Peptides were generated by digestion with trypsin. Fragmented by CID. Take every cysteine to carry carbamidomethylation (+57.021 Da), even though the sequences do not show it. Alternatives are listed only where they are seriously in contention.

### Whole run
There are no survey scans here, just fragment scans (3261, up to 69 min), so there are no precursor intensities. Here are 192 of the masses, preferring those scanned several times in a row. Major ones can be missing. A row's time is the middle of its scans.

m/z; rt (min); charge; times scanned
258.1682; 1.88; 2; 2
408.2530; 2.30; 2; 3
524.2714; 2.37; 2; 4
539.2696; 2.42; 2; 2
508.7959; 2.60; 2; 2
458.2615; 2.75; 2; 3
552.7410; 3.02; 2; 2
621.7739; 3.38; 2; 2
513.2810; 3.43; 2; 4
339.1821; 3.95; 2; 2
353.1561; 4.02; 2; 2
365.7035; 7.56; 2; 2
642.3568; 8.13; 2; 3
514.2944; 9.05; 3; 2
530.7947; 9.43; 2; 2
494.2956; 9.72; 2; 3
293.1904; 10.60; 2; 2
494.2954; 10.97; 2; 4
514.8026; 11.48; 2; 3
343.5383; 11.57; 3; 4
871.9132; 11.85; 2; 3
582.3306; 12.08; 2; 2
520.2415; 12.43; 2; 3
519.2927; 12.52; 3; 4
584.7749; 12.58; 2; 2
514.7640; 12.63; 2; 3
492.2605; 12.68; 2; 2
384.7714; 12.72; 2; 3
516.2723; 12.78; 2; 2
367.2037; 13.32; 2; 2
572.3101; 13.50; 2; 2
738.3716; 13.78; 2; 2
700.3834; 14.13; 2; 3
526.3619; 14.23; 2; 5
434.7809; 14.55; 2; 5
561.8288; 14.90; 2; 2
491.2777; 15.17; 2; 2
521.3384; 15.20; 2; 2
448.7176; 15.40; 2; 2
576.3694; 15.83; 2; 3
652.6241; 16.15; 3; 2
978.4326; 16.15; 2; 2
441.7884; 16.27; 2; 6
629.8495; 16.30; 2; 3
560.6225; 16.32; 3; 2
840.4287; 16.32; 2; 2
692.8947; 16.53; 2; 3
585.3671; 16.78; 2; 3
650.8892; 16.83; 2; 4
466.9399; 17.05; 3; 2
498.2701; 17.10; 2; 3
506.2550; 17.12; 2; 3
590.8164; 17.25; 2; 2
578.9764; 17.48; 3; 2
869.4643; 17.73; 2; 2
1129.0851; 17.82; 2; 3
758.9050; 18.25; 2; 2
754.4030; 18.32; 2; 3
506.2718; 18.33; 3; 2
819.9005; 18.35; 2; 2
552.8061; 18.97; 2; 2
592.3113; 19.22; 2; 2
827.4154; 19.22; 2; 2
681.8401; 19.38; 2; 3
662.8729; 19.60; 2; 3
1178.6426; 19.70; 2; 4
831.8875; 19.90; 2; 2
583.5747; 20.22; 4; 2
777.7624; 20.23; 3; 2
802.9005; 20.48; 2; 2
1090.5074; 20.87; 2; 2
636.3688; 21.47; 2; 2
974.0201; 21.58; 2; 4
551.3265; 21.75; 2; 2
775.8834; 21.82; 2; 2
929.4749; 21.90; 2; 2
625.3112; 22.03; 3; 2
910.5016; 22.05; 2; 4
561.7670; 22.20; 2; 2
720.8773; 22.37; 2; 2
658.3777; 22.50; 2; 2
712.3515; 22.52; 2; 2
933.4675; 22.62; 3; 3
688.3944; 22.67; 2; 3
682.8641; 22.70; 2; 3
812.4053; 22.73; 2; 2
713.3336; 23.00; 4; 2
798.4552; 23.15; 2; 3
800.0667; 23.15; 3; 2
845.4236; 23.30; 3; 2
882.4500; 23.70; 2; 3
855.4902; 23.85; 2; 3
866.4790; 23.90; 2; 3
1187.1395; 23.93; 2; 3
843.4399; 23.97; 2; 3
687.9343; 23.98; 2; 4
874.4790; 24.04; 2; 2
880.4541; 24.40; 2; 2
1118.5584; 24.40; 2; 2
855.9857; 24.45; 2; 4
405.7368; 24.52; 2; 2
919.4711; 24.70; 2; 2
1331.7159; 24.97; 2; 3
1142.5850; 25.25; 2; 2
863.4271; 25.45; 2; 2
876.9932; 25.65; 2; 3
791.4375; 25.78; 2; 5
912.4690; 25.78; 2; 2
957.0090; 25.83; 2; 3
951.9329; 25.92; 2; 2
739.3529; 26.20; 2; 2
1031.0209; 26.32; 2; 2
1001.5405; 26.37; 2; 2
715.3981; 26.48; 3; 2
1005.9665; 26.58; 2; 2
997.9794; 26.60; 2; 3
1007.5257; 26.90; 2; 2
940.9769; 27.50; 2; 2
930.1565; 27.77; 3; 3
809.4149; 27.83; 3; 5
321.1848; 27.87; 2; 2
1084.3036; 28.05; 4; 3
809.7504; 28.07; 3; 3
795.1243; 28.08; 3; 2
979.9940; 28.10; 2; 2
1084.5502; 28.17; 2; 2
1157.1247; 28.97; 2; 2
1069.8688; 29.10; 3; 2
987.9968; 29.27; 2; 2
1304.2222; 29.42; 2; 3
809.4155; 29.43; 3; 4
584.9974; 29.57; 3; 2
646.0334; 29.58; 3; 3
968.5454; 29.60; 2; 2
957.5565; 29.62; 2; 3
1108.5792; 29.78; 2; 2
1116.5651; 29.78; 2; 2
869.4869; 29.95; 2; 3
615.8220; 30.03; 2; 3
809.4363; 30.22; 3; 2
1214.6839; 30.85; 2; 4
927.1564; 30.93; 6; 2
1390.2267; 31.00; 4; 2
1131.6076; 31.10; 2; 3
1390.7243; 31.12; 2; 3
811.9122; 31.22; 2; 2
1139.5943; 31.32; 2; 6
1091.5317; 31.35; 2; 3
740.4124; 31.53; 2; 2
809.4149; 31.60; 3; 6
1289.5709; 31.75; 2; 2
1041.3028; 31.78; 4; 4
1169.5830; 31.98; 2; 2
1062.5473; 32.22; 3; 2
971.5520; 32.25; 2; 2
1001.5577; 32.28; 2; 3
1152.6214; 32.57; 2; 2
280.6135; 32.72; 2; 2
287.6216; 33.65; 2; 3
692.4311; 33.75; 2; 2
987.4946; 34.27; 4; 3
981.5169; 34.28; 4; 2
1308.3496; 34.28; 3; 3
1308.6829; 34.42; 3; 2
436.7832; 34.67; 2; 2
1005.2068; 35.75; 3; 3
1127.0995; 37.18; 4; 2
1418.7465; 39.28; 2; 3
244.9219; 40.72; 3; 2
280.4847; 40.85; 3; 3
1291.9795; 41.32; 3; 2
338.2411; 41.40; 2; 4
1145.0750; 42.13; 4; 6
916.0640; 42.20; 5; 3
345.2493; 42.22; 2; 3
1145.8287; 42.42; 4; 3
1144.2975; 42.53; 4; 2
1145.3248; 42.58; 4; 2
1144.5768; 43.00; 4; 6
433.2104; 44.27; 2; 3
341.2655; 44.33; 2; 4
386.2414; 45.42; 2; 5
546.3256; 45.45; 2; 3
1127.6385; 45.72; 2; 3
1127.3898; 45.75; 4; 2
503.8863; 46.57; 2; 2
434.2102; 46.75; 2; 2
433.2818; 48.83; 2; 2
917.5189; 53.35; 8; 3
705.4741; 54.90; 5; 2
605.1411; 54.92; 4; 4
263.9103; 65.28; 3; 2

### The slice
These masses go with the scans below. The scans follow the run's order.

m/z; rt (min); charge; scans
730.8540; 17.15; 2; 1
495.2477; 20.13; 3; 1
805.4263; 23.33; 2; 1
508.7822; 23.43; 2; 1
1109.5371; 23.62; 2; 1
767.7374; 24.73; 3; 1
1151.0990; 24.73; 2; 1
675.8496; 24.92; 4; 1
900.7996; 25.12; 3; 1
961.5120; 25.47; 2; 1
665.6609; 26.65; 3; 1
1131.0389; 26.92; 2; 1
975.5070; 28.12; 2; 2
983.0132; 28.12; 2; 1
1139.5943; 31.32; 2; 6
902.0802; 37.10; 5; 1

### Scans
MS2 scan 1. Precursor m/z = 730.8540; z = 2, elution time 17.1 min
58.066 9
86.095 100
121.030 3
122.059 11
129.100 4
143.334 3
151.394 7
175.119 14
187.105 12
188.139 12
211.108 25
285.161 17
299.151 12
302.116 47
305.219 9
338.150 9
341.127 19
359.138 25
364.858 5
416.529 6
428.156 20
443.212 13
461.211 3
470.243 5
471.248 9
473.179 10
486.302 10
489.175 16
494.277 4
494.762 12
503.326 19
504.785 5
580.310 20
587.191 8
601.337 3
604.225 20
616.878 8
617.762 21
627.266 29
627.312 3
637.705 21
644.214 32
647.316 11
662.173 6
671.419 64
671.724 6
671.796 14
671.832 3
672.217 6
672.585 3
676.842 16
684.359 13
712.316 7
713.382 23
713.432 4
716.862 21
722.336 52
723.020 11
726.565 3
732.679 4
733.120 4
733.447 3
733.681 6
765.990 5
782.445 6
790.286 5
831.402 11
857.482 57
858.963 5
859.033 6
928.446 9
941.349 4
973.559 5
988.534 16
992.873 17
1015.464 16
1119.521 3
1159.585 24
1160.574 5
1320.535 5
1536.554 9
Best candidate: [Formyl]-CIGNMGEPASLKR - moderate
Fragment ions:
imm L/I	86.095
y1	175.119
b2	302.116
b3-H2O	341.127
b3	359.138
b4	473.179
y4-NH3	486.302
y9(2+)	494.762
y4	503.326
b5-NH3	587.191
b5	604.225
b6-NH3	644.214
y6	671.419
p-NH3(2+)	722.336
y7-H2O	782.445
b7	790.286
y8	857.482
b9-NH3	941.349
y9	988.534
y11	1159.585

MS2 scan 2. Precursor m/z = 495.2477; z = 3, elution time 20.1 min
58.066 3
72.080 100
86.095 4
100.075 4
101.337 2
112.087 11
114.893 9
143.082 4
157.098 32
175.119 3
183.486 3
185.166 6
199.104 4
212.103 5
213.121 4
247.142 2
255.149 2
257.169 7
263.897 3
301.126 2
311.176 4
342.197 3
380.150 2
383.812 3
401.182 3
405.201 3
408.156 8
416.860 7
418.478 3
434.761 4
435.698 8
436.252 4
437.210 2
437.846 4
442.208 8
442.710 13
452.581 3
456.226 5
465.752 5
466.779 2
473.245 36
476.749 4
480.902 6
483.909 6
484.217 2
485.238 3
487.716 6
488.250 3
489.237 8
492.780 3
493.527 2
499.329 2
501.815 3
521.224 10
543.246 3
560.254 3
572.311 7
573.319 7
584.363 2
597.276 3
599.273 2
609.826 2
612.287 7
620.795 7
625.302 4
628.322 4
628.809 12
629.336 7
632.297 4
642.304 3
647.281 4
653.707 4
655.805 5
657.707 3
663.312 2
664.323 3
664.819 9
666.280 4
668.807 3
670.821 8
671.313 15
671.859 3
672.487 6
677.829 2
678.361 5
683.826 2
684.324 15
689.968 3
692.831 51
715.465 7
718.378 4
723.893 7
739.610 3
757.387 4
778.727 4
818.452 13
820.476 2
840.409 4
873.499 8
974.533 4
Best candidate: VGATGEIFVVNSPR, carrying a potassium ion in place of a proton (+37.956 Da) at an undetermined site - high
Fragment ions:
imm V	72.080
imm L/I	86.095
imm R-NH3	112.087
b2	157.098
y1	175.119
int. FV	247.142
y2-NH3	255.149
b4-H2O	311.176
y4-NH3	456.226
y4	473.245
p-H2O(3+)	489.237
y5	572.311
y11(2+)	628.809
y12-NH3(2+)	655.805
y12(2+)	664.323
b7	666.280
y13-H2O(2+)	683.826
y13-NH3(2+)	684.324
y13(2+)	692.831
y7	818.452

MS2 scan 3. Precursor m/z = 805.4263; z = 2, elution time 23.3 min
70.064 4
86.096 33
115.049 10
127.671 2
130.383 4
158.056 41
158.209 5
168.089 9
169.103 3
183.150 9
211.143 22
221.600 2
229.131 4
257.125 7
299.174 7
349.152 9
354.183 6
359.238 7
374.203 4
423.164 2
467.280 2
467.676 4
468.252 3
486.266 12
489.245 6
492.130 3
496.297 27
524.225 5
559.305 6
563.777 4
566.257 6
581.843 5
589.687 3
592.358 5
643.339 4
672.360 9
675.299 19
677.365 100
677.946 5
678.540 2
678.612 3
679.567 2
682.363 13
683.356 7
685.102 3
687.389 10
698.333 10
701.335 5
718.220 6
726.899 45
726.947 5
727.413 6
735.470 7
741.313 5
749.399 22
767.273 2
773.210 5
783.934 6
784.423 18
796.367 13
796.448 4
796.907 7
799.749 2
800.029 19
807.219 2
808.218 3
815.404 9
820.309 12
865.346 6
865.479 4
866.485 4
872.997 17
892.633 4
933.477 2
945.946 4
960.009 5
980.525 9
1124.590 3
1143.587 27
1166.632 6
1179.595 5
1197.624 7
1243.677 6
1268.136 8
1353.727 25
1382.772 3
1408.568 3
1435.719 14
Best candidate: [Carbamyl]-NVPLYNAIGEHALR - high
Fragment ions:
imm P	70.064
imm L/I	86.096
b1	158.056
int. PL-CO	183.150
int. PL	211.143
a2	229.131
b2	257.125
int. YNA	349.152
y3	359.238
y4	496.297
y12(2+)	677.365
y6	682.363
y13(2+)	726.899
p-NH3(2+)	796.907
b7	815.404
y8	866.485
y9	980.525
y10	1143.587
y12	1353.727
b13	1435.719

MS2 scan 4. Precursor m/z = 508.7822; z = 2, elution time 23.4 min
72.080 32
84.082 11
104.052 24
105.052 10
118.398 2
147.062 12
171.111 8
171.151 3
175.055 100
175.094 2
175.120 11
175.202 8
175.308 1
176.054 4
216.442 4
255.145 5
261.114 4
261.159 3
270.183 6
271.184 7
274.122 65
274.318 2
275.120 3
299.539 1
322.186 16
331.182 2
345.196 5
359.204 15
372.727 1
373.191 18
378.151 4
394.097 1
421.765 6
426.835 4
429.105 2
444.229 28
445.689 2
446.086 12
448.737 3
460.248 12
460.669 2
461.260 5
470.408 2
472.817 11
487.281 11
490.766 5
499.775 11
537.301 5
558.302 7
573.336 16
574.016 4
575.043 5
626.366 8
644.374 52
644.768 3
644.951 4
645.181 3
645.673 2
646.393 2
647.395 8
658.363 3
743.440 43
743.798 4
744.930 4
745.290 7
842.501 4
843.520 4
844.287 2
Best candidate: [Carbamyl]-MVVALTSPR - high
Fragment ions:
imm V	72.080
imm M	104.052
b1	175.055
y1	175.120
y2-NH3	255.145
int. VVA	270.183
b2	274.122
a3	345.196
y3	359.204
b3	373.191
y8(2+)	421.765
b4	444.229
y4	460.248
p-H2O(2+)	499.775
y5	573.336
y6-H2O	626.366
y6	644.374
b6	658.363
y7	743.440
y8	842.501

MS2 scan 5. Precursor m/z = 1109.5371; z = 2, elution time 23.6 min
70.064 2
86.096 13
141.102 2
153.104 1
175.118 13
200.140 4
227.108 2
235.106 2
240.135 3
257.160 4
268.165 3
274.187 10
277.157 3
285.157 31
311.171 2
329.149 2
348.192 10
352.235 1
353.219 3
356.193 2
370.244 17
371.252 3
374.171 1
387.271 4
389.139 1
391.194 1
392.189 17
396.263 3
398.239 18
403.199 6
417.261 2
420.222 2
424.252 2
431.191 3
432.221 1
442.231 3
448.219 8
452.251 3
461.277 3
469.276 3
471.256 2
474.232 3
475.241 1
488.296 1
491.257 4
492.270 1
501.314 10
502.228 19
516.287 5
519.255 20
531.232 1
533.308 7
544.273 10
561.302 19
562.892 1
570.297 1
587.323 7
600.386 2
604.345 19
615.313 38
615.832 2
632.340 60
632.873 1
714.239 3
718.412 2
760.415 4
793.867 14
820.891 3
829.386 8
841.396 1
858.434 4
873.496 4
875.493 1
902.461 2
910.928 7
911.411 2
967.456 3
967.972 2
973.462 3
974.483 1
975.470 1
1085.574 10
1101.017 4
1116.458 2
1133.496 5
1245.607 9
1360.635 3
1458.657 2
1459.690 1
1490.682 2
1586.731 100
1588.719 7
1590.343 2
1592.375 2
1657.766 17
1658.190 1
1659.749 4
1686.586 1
Best candidate: IGNIYAPEDCPDLCVNIVR - very high
Fragment ions:
imm P	70.064
imm L/I	86.096
b2-H2O	153.104
y1	175.118
int. YA	235.106
a3	257.160
y2	274.187
b3	285.157
int. IYA	348.192
y3-NH3	370.244
y3	387.271
b4	398.239
int. GNIY	448.219
y4	501.314
a5	533.308
b5-NH3	544.273
b5	561.302
y5	600.386
a6	604.345
b6-NH3	615.313
b6	632.340
int. PEDCPD	714.239
y6	760.415
y13(2+)	793.867
y14(2+)	829.386
b8	858.434
y7	873.496
y16(2+)	967.456
b9	973.462
y9	1085.574
p-NH3(2+)	1101.017
b10-NH3	1116.458
b10	1133.496
y10	1245.607
y11	1360.635
b13	1458.657
y13	1586.731
y14	1657.766

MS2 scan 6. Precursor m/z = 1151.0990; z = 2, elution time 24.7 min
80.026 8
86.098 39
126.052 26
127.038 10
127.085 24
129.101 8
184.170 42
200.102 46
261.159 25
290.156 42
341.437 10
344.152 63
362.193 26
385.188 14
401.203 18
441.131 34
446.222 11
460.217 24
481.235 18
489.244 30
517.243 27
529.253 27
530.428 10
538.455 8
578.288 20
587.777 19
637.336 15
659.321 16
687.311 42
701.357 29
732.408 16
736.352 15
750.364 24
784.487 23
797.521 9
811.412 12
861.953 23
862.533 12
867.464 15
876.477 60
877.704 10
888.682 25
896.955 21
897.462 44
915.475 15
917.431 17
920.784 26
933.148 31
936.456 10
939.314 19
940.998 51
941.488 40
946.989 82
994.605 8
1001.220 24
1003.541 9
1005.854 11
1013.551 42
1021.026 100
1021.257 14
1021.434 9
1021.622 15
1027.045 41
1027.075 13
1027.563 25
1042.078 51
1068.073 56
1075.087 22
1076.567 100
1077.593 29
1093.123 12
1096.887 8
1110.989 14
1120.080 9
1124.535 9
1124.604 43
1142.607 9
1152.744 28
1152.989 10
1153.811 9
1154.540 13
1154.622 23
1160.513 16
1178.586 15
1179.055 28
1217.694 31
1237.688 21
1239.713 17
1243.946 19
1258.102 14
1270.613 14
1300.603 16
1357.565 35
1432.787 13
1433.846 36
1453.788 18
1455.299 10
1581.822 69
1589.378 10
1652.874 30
Best candidate: FLPGYAAGASELPLKVHETAVM - very high
Fragment ions:
imm L/I	86.098
int. AAG	200.102
b2	261.159
int. ASEL	401.203
int. PGYAA	460.217
int. PGYAAG	517.243
b5	578.288
y6	687.311
b17-H2O(2+)	867.464
b17(2+)	876.477
y8-NH3	897.462
b18(2+)	940.998
y20(2+)	1021.026
b20(2+)	1027.045
y9	1027.563
b21-NH3(2+)	1068.073
b21(2+)	1076.567
y10	1124.604
p-NH3(2+)	1142.607
y11	1237.688
y13	1453.788
y15	1581.822
y16	1652.874

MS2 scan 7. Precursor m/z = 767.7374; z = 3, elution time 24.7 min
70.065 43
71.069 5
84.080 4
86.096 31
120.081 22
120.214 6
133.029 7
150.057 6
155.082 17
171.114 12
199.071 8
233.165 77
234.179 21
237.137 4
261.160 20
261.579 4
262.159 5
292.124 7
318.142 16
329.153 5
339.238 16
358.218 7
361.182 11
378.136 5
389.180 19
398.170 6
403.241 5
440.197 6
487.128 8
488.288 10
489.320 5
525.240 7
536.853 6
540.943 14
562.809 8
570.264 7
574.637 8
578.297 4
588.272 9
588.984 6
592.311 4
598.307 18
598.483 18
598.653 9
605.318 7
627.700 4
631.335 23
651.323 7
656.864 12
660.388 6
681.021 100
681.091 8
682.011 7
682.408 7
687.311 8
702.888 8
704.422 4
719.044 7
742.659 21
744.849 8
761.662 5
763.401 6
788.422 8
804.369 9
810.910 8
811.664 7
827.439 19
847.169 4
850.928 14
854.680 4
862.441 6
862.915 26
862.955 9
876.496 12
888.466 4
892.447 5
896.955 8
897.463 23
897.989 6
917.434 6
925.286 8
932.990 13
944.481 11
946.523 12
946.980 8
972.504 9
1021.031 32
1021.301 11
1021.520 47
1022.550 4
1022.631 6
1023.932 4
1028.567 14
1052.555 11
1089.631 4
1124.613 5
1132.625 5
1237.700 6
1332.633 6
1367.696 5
The same neutral mass as scan 6, at another charge and at about the same time. The peaks in common include scan 6's b2, b5, y6, y10, y11 and y20(2+).
Best candidate: FLPGYAAGASELPLKVHETAVM - moderate
Fragment ions:
imm P	70.065
imm P M+1	71.069
imm K-NH3	84.080
imm L/I	86.096
imm F	120.081
y1	150.057
a2	233.165
b2	261.160
int. PGY	318.142
int. PLK	339.238
b3	358.218
int. PGYA	389.180
y10(2+)	562.809
b5	578.297
y20(3+)	681.021
y6	687.311
y8-NH3	897.463
y19(2+)	972.504
y20(2+)	1021.031
y10	1124.613
y11	1237.700

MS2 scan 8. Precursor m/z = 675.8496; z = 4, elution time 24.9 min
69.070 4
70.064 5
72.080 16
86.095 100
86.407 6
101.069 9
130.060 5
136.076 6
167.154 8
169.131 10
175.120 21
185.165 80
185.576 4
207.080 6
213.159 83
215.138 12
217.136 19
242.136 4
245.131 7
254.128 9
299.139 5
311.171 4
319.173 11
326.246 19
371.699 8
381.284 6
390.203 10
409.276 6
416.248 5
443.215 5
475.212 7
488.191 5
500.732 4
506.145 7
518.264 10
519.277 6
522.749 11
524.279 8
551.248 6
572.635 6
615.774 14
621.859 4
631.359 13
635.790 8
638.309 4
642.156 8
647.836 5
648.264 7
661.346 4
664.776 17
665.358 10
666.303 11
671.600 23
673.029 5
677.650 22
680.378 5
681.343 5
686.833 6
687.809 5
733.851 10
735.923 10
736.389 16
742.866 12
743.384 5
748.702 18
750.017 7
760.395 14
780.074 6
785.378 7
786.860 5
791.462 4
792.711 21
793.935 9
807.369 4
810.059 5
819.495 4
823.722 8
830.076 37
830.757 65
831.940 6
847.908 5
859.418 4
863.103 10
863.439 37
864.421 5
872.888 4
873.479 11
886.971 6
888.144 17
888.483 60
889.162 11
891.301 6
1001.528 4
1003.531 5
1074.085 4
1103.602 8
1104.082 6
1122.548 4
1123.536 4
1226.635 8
Best candidate: IVLMPVHTDADIDKIQLEIQAGSR with a calcium ion in place of two protons (+37.947 Da); the site is not settled - high
Fragment ions:
imm P	70.064
imm V	72.080
imm L/I	86.095
imm Q	101.069
y1	175.120
a2	185.165
b2	213.159
int. LM-CO	217.136
int. LM	245.131
y3	319.173
b3	326.246
y7-H2O(2+)	371.699
y4	390.203
y5	518.264
b11(2+)	615.774
y11(2+)	621.859
y6	631.359
p-NH3(4+)	671.600
y13(2+)	735.923
y20(3+)	748.702
y7	760.395
b14-NH3(2+)	785.378
y22(3+)	830.076
y15(2+)	847.908
y23(3+)	863.103
y8	873.479
y9	1001.528
y20(2+)	1122.548

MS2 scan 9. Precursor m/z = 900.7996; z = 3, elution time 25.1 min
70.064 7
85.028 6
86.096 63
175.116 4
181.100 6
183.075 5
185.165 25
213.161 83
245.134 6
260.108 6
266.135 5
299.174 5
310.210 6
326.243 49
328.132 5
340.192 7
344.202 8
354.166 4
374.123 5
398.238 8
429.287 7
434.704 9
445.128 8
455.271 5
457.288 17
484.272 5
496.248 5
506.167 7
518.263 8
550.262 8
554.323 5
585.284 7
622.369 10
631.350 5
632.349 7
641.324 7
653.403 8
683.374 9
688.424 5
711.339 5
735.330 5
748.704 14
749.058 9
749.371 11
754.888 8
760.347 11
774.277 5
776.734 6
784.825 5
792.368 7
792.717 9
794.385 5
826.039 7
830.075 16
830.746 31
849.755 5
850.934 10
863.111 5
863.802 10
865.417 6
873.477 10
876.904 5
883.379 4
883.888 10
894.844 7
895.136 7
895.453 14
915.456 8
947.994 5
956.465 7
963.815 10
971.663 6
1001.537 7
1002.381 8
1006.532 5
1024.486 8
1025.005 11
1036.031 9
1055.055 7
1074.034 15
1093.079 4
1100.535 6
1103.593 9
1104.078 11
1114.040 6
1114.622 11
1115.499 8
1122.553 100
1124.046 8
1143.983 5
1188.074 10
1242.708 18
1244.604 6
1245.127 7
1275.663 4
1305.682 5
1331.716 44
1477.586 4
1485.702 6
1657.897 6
The same neutral mass as scan 8, in a different charge state and at about the same time. A modification may sit on another residue here, which would move the fragments between the two sites. Shared peaks include that scan's b3, y1, y5, y6, y8, y9, y20(2+) and y22(3+).
Best candidate: IVLMPVHTDADIDKIQLEIQAGSR, carrying a potassium ion in place of a proton (+37.956 Da) at an undetermined site - high
Fragment ions:
imm P	70.064
imm L/I	86.096
y1	175.116
a2	185.165
b2	213.161
b3	326.243
int. VLM	344.202
a4	429.287
b4	457.288
int. IQLE	484.272
y5	518.263
int. PVHTD	550.262
y6	631.350
b6	653.403
y13(2+)	754.888
y22(3+)	830.075
y8	873.477
p-NH3(3+)	895.136
y9	1001.537
b9	1006.532
y18(2+)	1024.486
y19(2+)	1074.034
y20-NH3(2+)	1114.040
y10	1114.622
y20(2+)	1122.553
y21(2+)	1188.074
y11	1242.708
y22(2+)	1244.604
b12	1305.682

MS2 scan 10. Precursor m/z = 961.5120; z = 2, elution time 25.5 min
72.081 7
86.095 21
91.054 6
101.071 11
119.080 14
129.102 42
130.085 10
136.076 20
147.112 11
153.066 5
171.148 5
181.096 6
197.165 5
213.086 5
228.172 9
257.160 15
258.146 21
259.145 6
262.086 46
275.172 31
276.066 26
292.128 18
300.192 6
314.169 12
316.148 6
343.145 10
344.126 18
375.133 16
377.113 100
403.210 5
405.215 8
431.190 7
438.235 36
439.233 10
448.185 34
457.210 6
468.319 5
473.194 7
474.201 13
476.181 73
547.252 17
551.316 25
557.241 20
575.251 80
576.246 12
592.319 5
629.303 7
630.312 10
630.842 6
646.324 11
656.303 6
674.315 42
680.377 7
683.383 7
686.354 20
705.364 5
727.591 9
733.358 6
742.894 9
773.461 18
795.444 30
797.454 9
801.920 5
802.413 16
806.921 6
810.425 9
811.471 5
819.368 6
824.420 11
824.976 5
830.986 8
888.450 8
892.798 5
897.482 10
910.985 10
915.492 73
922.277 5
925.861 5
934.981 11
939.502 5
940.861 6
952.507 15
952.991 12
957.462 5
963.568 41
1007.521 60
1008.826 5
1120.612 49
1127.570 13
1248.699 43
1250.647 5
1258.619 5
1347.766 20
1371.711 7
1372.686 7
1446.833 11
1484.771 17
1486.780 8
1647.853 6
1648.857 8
Best candidate: TCDVVVKLPDMILYQK - very high
Fragment ions:
imm V	72.081
imm L/I	86.095
imm Q	101.071
y1-H2O	129.102
y1-NH3	130.085
imm Y	136.076
y1	147.112
int. PD	213.086
int. VK	228.172
y2-H2O	257.160
y2-NH3	258.146
b2	262.086
y2	275.172
int. CD	276.066
int. YQ	292.128
int. DVV	314.169
int. PDM	344.126
int. CDV	375.133
b3	377.113
int. LYQ	405.215
y3	438.235
a4	448.185
int. LPDM	457.210
int. CDVV	474.201
b4	476.181
a5	547.252
y4	551.316
b5-H2O	557.241
b5	575.251
a6	646.324
b6-H2O	656.303
b6	674.315
b12(2+)	686.354
int. PDMILY	733.358
b13(2+)	742.894
y13(2+)	773.461
y6	795.444
b7	802.413
b14(2+)	824.420
y14(2+)	830.986
b15(2+)	888.450
b8-H2O	897.482
y15(2+)	910.985
b8	915.492
p-H2O(2+)	952.507
p-NH3(2+)	952.991
y8	1007.521
y9	1120.612
b10	1127.570
y10	1248.699
b11	1258.619
y11	1347.766
b12	1371.711
y12	1446.833
b13	1484.771
b14	1647.853
b14 M+1	1648.857

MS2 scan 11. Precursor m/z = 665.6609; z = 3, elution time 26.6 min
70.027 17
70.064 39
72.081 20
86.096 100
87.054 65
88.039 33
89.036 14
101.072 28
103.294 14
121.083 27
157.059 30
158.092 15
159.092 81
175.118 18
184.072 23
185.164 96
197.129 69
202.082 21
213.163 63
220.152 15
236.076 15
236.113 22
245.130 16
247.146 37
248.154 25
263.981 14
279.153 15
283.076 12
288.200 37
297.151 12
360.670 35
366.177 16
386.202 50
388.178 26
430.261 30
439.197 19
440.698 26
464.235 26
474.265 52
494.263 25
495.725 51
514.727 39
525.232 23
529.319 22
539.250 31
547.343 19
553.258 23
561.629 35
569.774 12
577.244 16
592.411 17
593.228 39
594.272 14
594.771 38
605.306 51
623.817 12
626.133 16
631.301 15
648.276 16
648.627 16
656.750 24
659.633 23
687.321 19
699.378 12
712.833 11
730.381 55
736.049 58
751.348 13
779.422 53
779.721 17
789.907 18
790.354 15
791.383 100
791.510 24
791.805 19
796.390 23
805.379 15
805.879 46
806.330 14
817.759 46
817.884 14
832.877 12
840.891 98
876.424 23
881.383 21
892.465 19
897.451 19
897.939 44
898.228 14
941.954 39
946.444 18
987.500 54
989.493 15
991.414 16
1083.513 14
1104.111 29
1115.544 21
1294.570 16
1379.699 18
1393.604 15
Best candidate: no reliable match

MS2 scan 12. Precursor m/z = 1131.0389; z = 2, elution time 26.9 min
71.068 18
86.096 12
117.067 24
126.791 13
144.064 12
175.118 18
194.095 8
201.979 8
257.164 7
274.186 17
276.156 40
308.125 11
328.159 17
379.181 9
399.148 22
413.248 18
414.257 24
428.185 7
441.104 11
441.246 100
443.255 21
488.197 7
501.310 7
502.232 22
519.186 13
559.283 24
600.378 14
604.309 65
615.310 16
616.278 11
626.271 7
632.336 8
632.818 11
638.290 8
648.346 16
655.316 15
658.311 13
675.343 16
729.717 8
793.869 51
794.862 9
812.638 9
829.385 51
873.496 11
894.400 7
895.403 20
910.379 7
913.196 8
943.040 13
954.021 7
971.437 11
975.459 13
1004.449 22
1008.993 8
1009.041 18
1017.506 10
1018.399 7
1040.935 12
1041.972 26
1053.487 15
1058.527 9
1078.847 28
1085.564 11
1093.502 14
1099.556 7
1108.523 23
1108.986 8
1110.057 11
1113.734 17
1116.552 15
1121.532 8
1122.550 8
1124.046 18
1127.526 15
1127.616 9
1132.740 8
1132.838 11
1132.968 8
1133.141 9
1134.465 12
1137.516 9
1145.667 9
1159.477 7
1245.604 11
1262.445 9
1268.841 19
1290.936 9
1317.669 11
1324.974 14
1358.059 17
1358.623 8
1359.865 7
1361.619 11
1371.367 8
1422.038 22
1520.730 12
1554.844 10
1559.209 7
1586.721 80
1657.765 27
Against scan 5, this peptide measures about 43.00 Da heavier. The peaks in common include that scan's y5, y7, y9, y10, y13, y13(2+), y14 and y14(2+). Moved by the same mass: that scan's b3 to 328.159, b4 to 441.246, b5 to 604.309, b6 to 675.343.
Best candidate: [Carbamyl]-IGNIYAPEDCPDLCVNIVR - high
Fragment ions:
imm L/I	86.096
y1	175.118
y2-NH3	257.164
y2	274.186
b3	328.159
a4	413.248
b4	441.246
y4	501.310
y5	600.378
b5	604.309
b6-NH3	658.311
b6	675.343
y13(2+)	793.869
y14(2+)	829.385
y7	873.496
y9	1085.564
b10-NH3	1159.477
y10	1245.604
y13	1586.721
y14	1657.765

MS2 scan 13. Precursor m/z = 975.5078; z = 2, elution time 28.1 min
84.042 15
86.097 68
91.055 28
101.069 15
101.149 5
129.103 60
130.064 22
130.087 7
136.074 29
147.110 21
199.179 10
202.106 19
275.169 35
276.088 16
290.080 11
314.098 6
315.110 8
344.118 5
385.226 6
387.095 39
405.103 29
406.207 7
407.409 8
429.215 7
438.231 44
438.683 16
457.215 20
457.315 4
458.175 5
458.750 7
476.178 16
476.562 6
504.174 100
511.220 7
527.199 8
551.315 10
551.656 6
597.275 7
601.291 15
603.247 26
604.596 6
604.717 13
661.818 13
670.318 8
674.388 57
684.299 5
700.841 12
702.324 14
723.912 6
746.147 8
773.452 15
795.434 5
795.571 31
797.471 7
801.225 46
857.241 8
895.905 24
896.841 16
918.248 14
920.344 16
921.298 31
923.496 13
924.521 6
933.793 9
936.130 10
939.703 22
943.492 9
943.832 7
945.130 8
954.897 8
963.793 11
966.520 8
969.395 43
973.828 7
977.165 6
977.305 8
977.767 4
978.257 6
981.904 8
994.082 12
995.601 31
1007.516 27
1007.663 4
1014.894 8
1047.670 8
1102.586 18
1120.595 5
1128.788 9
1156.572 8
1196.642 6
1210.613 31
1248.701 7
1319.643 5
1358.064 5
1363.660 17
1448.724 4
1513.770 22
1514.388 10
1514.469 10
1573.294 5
Against scan 10, the neutral mass is about 27.99 Da heavier. The peaks in common include that scan's y2, y3, y4, y6, y8, y9, y10 and y13(2+). Shifted by that mass: that scan's b2 to 290.080, b3 to 405.103, b4 to 504.174, b5 to 603.247, b8 to 943.492.
Best candidate: [Formyl]-TCDVVVKLPDMILYQK - high
Fragment ions:
imm L/I	86.097
imm Q	101.069
y1-H2O	129.103
y1-NH3	130.087
imm Y	136.074
y1	147.110
y2	275.169
b2	290.080
b3-H2O	387.095
b3	405.103
y3	438.231
a4	476.178
b4	504.174
y4	551.315
b5	603.247
y11(2+)	674.388
b6-H2O	684.299
b6	702.324
y12(2+)	723.912
y13(2+)	773.452
y6	795.434
b8	943.492
p-H2O(2+)	966.520
y8	1007.516
y9-H2O	1102.586
y9	1120.595
y10	1248.701

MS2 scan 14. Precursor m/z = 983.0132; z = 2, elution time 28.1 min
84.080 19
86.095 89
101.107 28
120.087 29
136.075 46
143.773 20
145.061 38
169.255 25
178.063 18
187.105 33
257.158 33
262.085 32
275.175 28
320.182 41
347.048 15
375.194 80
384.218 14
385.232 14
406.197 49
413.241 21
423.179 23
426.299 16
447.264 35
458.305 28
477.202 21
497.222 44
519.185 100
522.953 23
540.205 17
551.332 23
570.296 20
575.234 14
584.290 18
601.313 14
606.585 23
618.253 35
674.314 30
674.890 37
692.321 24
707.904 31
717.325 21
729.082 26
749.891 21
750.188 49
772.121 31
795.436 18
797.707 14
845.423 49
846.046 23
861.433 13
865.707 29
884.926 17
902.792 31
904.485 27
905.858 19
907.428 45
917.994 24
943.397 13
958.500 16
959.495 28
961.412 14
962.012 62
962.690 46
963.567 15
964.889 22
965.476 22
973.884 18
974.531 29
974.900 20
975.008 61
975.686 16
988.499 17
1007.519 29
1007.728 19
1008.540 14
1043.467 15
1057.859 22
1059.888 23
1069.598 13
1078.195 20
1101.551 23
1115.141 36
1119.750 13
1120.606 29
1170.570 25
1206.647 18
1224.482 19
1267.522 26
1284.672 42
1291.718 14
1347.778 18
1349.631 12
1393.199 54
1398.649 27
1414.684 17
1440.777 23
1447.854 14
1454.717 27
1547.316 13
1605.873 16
Relative to scan 10, this peptide measures about 43.00 Da heavier. Recurring here: scan 10's y2, y6, y8, y9 and y11. Shifted by that mass: that scan's b4 to 519.185, b5 to 618.253, b6 to 717.325, b7 to 845.423, b8 to 958.500.
Best candidate: [Carbamyl]-TCDVVVKLPDMILYQK - high
Fragment ions:
imm K-NH3	84.080
imm L/I	86.095
imm K	101.107
imm Y	136.075
b1	145.061
y2-H2O	257.158
y2	275.175
int. DVVV	413.241
b4	519.185
int. PDMIL	570.296
b5	618.253
b6	717.325
y6	795.436
b7	845.423
b8	958.500
y8	1007.519
y9	1120.606
b10	1170.570
y11	1347.778
b12	1414.684

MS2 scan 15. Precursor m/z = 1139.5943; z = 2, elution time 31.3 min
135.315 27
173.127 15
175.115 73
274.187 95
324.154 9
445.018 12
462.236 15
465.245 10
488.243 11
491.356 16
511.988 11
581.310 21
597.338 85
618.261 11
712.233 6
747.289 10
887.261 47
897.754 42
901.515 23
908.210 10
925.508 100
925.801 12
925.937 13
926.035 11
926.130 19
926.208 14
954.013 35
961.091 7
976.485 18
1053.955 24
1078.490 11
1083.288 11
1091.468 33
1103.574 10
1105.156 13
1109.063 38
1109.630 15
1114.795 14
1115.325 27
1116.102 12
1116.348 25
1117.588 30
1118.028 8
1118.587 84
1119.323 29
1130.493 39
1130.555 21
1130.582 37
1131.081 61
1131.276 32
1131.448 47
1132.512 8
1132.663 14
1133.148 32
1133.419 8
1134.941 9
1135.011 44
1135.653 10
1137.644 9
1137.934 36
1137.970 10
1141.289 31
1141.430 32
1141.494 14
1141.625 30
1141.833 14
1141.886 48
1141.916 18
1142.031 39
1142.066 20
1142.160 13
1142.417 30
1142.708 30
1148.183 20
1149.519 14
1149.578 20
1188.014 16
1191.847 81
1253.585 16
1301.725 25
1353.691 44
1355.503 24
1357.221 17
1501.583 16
Best candidate: TVQGYLIQILADQSLPPEVR with a calcium ion in place of two protons (+37.947 Da) (unlocalised) - low
Fragment ions:
a2	173.127
y2	274.187
int. PPE	324.154
int. QGYL	462.236
y5	597.338
y8	925.508
y9	1078.490
p-H2O(2+)	1130.582
p-NH3(2+)	1131.081
y10-NH3	1132.512
y10	1149.519
b12	1353.691

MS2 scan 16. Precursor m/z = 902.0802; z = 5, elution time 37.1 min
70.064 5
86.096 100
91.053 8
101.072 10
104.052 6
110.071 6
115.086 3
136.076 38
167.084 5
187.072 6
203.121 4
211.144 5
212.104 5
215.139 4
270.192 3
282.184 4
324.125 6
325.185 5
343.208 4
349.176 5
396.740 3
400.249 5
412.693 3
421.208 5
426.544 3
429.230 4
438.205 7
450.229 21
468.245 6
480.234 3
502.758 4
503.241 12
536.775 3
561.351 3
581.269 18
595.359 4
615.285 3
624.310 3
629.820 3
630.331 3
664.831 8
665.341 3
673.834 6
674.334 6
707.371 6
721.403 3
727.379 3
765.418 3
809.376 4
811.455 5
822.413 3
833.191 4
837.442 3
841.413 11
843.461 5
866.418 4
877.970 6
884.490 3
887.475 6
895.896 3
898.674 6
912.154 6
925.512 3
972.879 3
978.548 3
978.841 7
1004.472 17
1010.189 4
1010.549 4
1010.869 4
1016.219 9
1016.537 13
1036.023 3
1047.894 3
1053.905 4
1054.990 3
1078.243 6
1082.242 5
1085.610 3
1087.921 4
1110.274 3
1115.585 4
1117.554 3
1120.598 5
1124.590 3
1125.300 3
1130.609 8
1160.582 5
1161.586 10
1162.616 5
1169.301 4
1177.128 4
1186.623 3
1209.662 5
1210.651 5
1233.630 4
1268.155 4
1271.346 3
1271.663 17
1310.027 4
Best candidate: IRNDDLNYIQTLLTVSLTLHLLQADEHTLPIAADLMTSSR via the M+1 peak - moderate or IRNDDLNYIQTLLTVSLTLHLLQ[Deamidated]ADEHTLPIAADLMTSSR - very low
Fragment ions for the leading candidate:
imm P	70.064
imm L/I	86.096
imm M	104.052
imm H	110.071
imm Y	136.076
int. AD	187.072
int. LP	211.144
int. TL	215.139
b2	270.192
y3	349.176
b7-NH3(2+)	412.693
b7(2+)	421.208
y4	450.229
int. PIAAD	468.245
y5	581.269
b11-H2O(2+)	664.831
b11(2+)	673.834
b11(2+) M+1	674.334
b6	727.379
y7	809.376
b14(2+)	837.442
b7	841.413
b15-H2O(2+)	877.970
b8	1004.472
y28(3+)	1016.219
y29(3+)	1053.905
b29(3+)	1115.585
b9	1117.554
y11	1161.586
b20(2+)	1162.616
b21-NH3(2+)	1210.651
b34(3+)	1271.346

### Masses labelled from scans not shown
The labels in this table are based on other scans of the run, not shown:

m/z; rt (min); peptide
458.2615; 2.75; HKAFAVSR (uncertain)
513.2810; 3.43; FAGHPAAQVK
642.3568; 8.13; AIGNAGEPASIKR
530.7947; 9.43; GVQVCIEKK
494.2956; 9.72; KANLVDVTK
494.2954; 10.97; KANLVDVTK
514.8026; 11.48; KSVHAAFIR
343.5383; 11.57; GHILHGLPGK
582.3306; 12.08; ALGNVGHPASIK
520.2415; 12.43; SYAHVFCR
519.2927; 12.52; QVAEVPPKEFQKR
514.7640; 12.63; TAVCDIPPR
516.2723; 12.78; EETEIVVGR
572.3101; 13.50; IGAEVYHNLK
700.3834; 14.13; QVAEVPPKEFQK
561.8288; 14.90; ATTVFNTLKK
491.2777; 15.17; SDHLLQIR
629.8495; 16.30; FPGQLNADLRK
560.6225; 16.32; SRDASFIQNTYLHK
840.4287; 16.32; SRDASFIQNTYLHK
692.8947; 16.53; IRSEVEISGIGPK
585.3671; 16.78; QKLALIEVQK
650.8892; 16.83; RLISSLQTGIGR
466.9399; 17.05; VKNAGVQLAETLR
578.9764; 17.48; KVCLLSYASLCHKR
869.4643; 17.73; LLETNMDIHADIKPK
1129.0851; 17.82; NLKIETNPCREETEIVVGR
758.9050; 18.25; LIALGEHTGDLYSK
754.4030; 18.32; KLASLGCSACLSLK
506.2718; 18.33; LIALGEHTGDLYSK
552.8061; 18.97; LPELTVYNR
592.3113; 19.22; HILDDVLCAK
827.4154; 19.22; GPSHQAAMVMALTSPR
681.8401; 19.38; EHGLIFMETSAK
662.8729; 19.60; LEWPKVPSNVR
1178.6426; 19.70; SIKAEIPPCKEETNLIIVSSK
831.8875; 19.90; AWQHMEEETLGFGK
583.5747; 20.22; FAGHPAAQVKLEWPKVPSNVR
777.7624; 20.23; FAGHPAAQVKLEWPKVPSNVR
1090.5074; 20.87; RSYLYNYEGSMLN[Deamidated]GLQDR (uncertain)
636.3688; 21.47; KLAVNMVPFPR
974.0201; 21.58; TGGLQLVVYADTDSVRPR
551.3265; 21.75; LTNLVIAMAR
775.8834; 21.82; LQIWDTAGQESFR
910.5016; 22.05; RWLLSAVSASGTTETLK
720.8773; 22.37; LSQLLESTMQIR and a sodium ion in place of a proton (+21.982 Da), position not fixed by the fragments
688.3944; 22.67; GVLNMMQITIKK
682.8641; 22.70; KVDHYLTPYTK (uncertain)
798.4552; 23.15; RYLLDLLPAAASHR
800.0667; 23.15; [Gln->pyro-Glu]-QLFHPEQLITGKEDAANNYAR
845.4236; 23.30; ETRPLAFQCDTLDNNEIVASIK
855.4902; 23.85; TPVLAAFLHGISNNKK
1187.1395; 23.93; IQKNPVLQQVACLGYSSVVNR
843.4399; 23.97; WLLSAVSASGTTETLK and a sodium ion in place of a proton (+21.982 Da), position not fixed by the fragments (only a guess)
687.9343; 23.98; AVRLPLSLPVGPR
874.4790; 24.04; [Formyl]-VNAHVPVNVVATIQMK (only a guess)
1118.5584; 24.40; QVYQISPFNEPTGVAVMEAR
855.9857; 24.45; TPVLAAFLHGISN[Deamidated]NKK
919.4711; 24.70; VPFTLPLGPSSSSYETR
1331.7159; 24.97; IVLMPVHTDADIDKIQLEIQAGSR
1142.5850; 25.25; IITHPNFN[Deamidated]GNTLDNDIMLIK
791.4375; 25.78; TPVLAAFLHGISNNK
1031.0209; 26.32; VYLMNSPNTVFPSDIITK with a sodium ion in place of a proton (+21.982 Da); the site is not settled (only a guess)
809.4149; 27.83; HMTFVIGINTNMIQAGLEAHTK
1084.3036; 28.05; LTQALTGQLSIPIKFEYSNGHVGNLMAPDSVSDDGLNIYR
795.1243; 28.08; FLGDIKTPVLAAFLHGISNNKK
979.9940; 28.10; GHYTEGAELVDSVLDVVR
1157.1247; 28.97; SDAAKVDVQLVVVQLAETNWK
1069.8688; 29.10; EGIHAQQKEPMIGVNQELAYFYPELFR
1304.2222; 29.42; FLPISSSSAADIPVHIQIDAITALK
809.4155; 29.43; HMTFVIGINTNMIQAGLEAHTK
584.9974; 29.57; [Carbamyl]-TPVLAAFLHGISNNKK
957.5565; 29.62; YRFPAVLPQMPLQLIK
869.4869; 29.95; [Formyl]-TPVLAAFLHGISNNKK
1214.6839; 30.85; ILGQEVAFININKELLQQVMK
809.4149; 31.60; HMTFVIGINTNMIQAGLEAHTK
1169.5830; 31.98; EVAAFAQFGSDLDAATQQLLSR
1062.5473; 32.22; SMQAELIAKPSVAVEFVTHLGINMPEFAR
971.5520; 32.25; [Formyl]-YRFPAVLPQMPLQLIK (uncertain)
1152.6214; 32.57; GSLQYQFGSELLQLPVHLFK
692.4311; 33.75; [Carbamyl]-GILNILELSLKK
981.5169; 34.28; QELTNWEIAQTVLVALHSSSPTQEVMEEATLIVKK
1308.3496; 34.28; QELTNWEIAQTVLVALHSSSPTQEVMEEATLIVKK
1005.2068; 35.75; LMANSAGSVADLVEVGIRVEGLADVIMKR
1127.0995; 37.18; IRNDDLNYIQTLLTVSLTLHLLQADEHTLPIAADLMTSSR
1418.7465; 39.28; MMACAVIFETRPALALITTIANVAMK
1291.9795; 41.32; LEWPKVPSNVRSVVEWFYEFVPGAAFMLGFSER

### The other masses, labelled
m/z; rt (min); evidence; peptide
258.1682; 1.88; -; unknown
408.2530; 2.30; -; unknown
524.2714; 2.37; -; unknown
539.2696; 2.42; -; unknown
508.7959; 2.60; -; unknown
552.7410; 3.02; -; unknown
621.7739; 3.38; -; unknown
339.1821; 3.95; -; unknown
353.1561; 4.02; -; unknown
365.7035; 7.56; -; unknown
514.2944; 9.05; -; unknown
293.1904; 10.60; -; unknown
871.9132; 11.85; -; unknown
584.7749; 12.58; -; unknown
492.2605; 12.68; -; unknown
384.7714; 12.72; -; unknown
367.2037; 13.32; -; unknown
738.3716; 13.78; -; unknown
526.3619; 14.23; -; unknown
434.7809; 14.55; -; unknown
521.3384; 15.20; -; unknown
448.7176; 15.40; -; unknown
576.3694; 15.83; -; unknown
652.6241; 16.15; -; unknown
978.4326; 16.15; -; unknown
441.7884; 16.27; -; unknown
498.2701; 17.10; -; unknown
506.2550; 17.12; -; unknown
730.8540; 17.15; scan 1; [Formyl]-CIGNMGEPASLKR (uncertain)
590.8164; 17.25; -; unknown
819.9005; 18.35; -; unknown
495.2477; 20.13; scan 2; VGATGEIFVVNSPR + a potassium ion in place of a proton (+37.956 Da) (site open)
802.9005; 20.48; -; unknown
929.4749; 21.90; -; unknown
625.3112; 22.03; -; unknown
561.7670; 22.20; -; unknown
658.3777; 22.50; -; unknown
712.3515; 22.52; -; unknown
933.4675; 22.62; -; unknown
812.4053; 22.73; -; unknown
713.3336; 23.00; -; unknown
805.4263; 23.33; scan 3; [Carbamyl]-NVPLYNAIGEHALR
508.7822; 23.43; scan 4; [Carbamyl]-MVVALTSPR
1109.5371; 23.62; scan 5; IGNIYAPEDCPDLCVNIVR
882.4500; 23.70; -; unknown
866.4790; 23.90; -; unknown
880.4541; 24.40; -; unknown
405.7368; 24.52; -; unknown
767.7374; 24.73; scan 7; FLPGYAAGASELPLKVHETAVM (uncertain)
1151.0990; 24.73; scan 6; FLPGYAAGASELPLKVHETAVM
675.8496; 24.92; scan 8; IVLMPVHTDADIDKIQLEIQAGSR plus a calcium ion in place of two protons (+37.947 Da), site not determined
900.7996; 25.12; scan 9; IVLMPVHTDADIDKIQLEIQAGSR + a potassium ion in place of a proton (+37.956 Da) (site open)
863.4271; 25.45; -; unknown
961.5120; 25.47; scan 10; TCDVVVKLPDMILYQK
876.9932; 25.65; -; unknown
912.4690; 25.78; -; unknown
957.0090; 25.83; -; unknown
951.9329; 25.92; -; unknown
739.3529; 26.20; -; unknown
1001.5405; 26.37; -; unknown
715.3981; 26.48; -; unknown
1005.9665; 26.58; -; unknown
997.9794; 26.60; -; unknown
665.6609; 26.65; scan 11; unknown
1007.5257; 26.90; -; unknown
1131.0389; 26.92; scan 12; [Carbamyl]-IGNIYAPEDCPDLCVNIVR
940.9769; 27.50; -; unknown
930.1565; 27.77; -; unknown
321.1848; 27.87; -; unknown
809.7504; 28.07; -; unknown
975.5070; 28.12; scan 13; [Formyl]-TCDVVVKLPDMILYQK
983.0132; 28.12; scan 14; [Carbamyl]-TCDVVVKLPDMILYQK
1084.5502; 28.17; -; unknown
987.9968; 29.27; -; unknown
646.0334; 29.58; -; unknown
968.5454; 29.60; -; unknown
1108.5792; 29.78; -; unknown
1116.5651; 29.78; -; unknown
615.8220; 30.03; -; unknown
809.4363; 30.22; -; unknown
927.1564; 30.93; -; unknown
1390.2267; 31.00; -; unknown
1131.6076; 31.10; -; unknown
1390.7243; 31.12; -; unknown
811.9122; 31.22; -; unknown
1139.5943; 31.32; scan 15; TVQGYLIQILADQSLPPEVR, carrying a calcium ion in place of two protons (+37.947 Da) at an undetermined site (only a guess)
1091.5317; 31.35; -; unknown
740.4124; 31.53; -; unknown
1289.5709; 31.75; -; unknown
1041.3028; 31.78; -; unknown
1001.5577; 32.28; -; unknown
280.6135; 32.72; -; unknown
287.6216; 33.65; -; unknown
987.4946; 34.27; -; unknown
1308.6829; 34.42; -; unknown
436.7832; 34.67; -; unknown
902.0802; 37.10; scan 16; IRNDDLNYIQTLLTVSLTLHLLQADEHTLPIAADLMTSSR via the M+1 peak (uncertain)
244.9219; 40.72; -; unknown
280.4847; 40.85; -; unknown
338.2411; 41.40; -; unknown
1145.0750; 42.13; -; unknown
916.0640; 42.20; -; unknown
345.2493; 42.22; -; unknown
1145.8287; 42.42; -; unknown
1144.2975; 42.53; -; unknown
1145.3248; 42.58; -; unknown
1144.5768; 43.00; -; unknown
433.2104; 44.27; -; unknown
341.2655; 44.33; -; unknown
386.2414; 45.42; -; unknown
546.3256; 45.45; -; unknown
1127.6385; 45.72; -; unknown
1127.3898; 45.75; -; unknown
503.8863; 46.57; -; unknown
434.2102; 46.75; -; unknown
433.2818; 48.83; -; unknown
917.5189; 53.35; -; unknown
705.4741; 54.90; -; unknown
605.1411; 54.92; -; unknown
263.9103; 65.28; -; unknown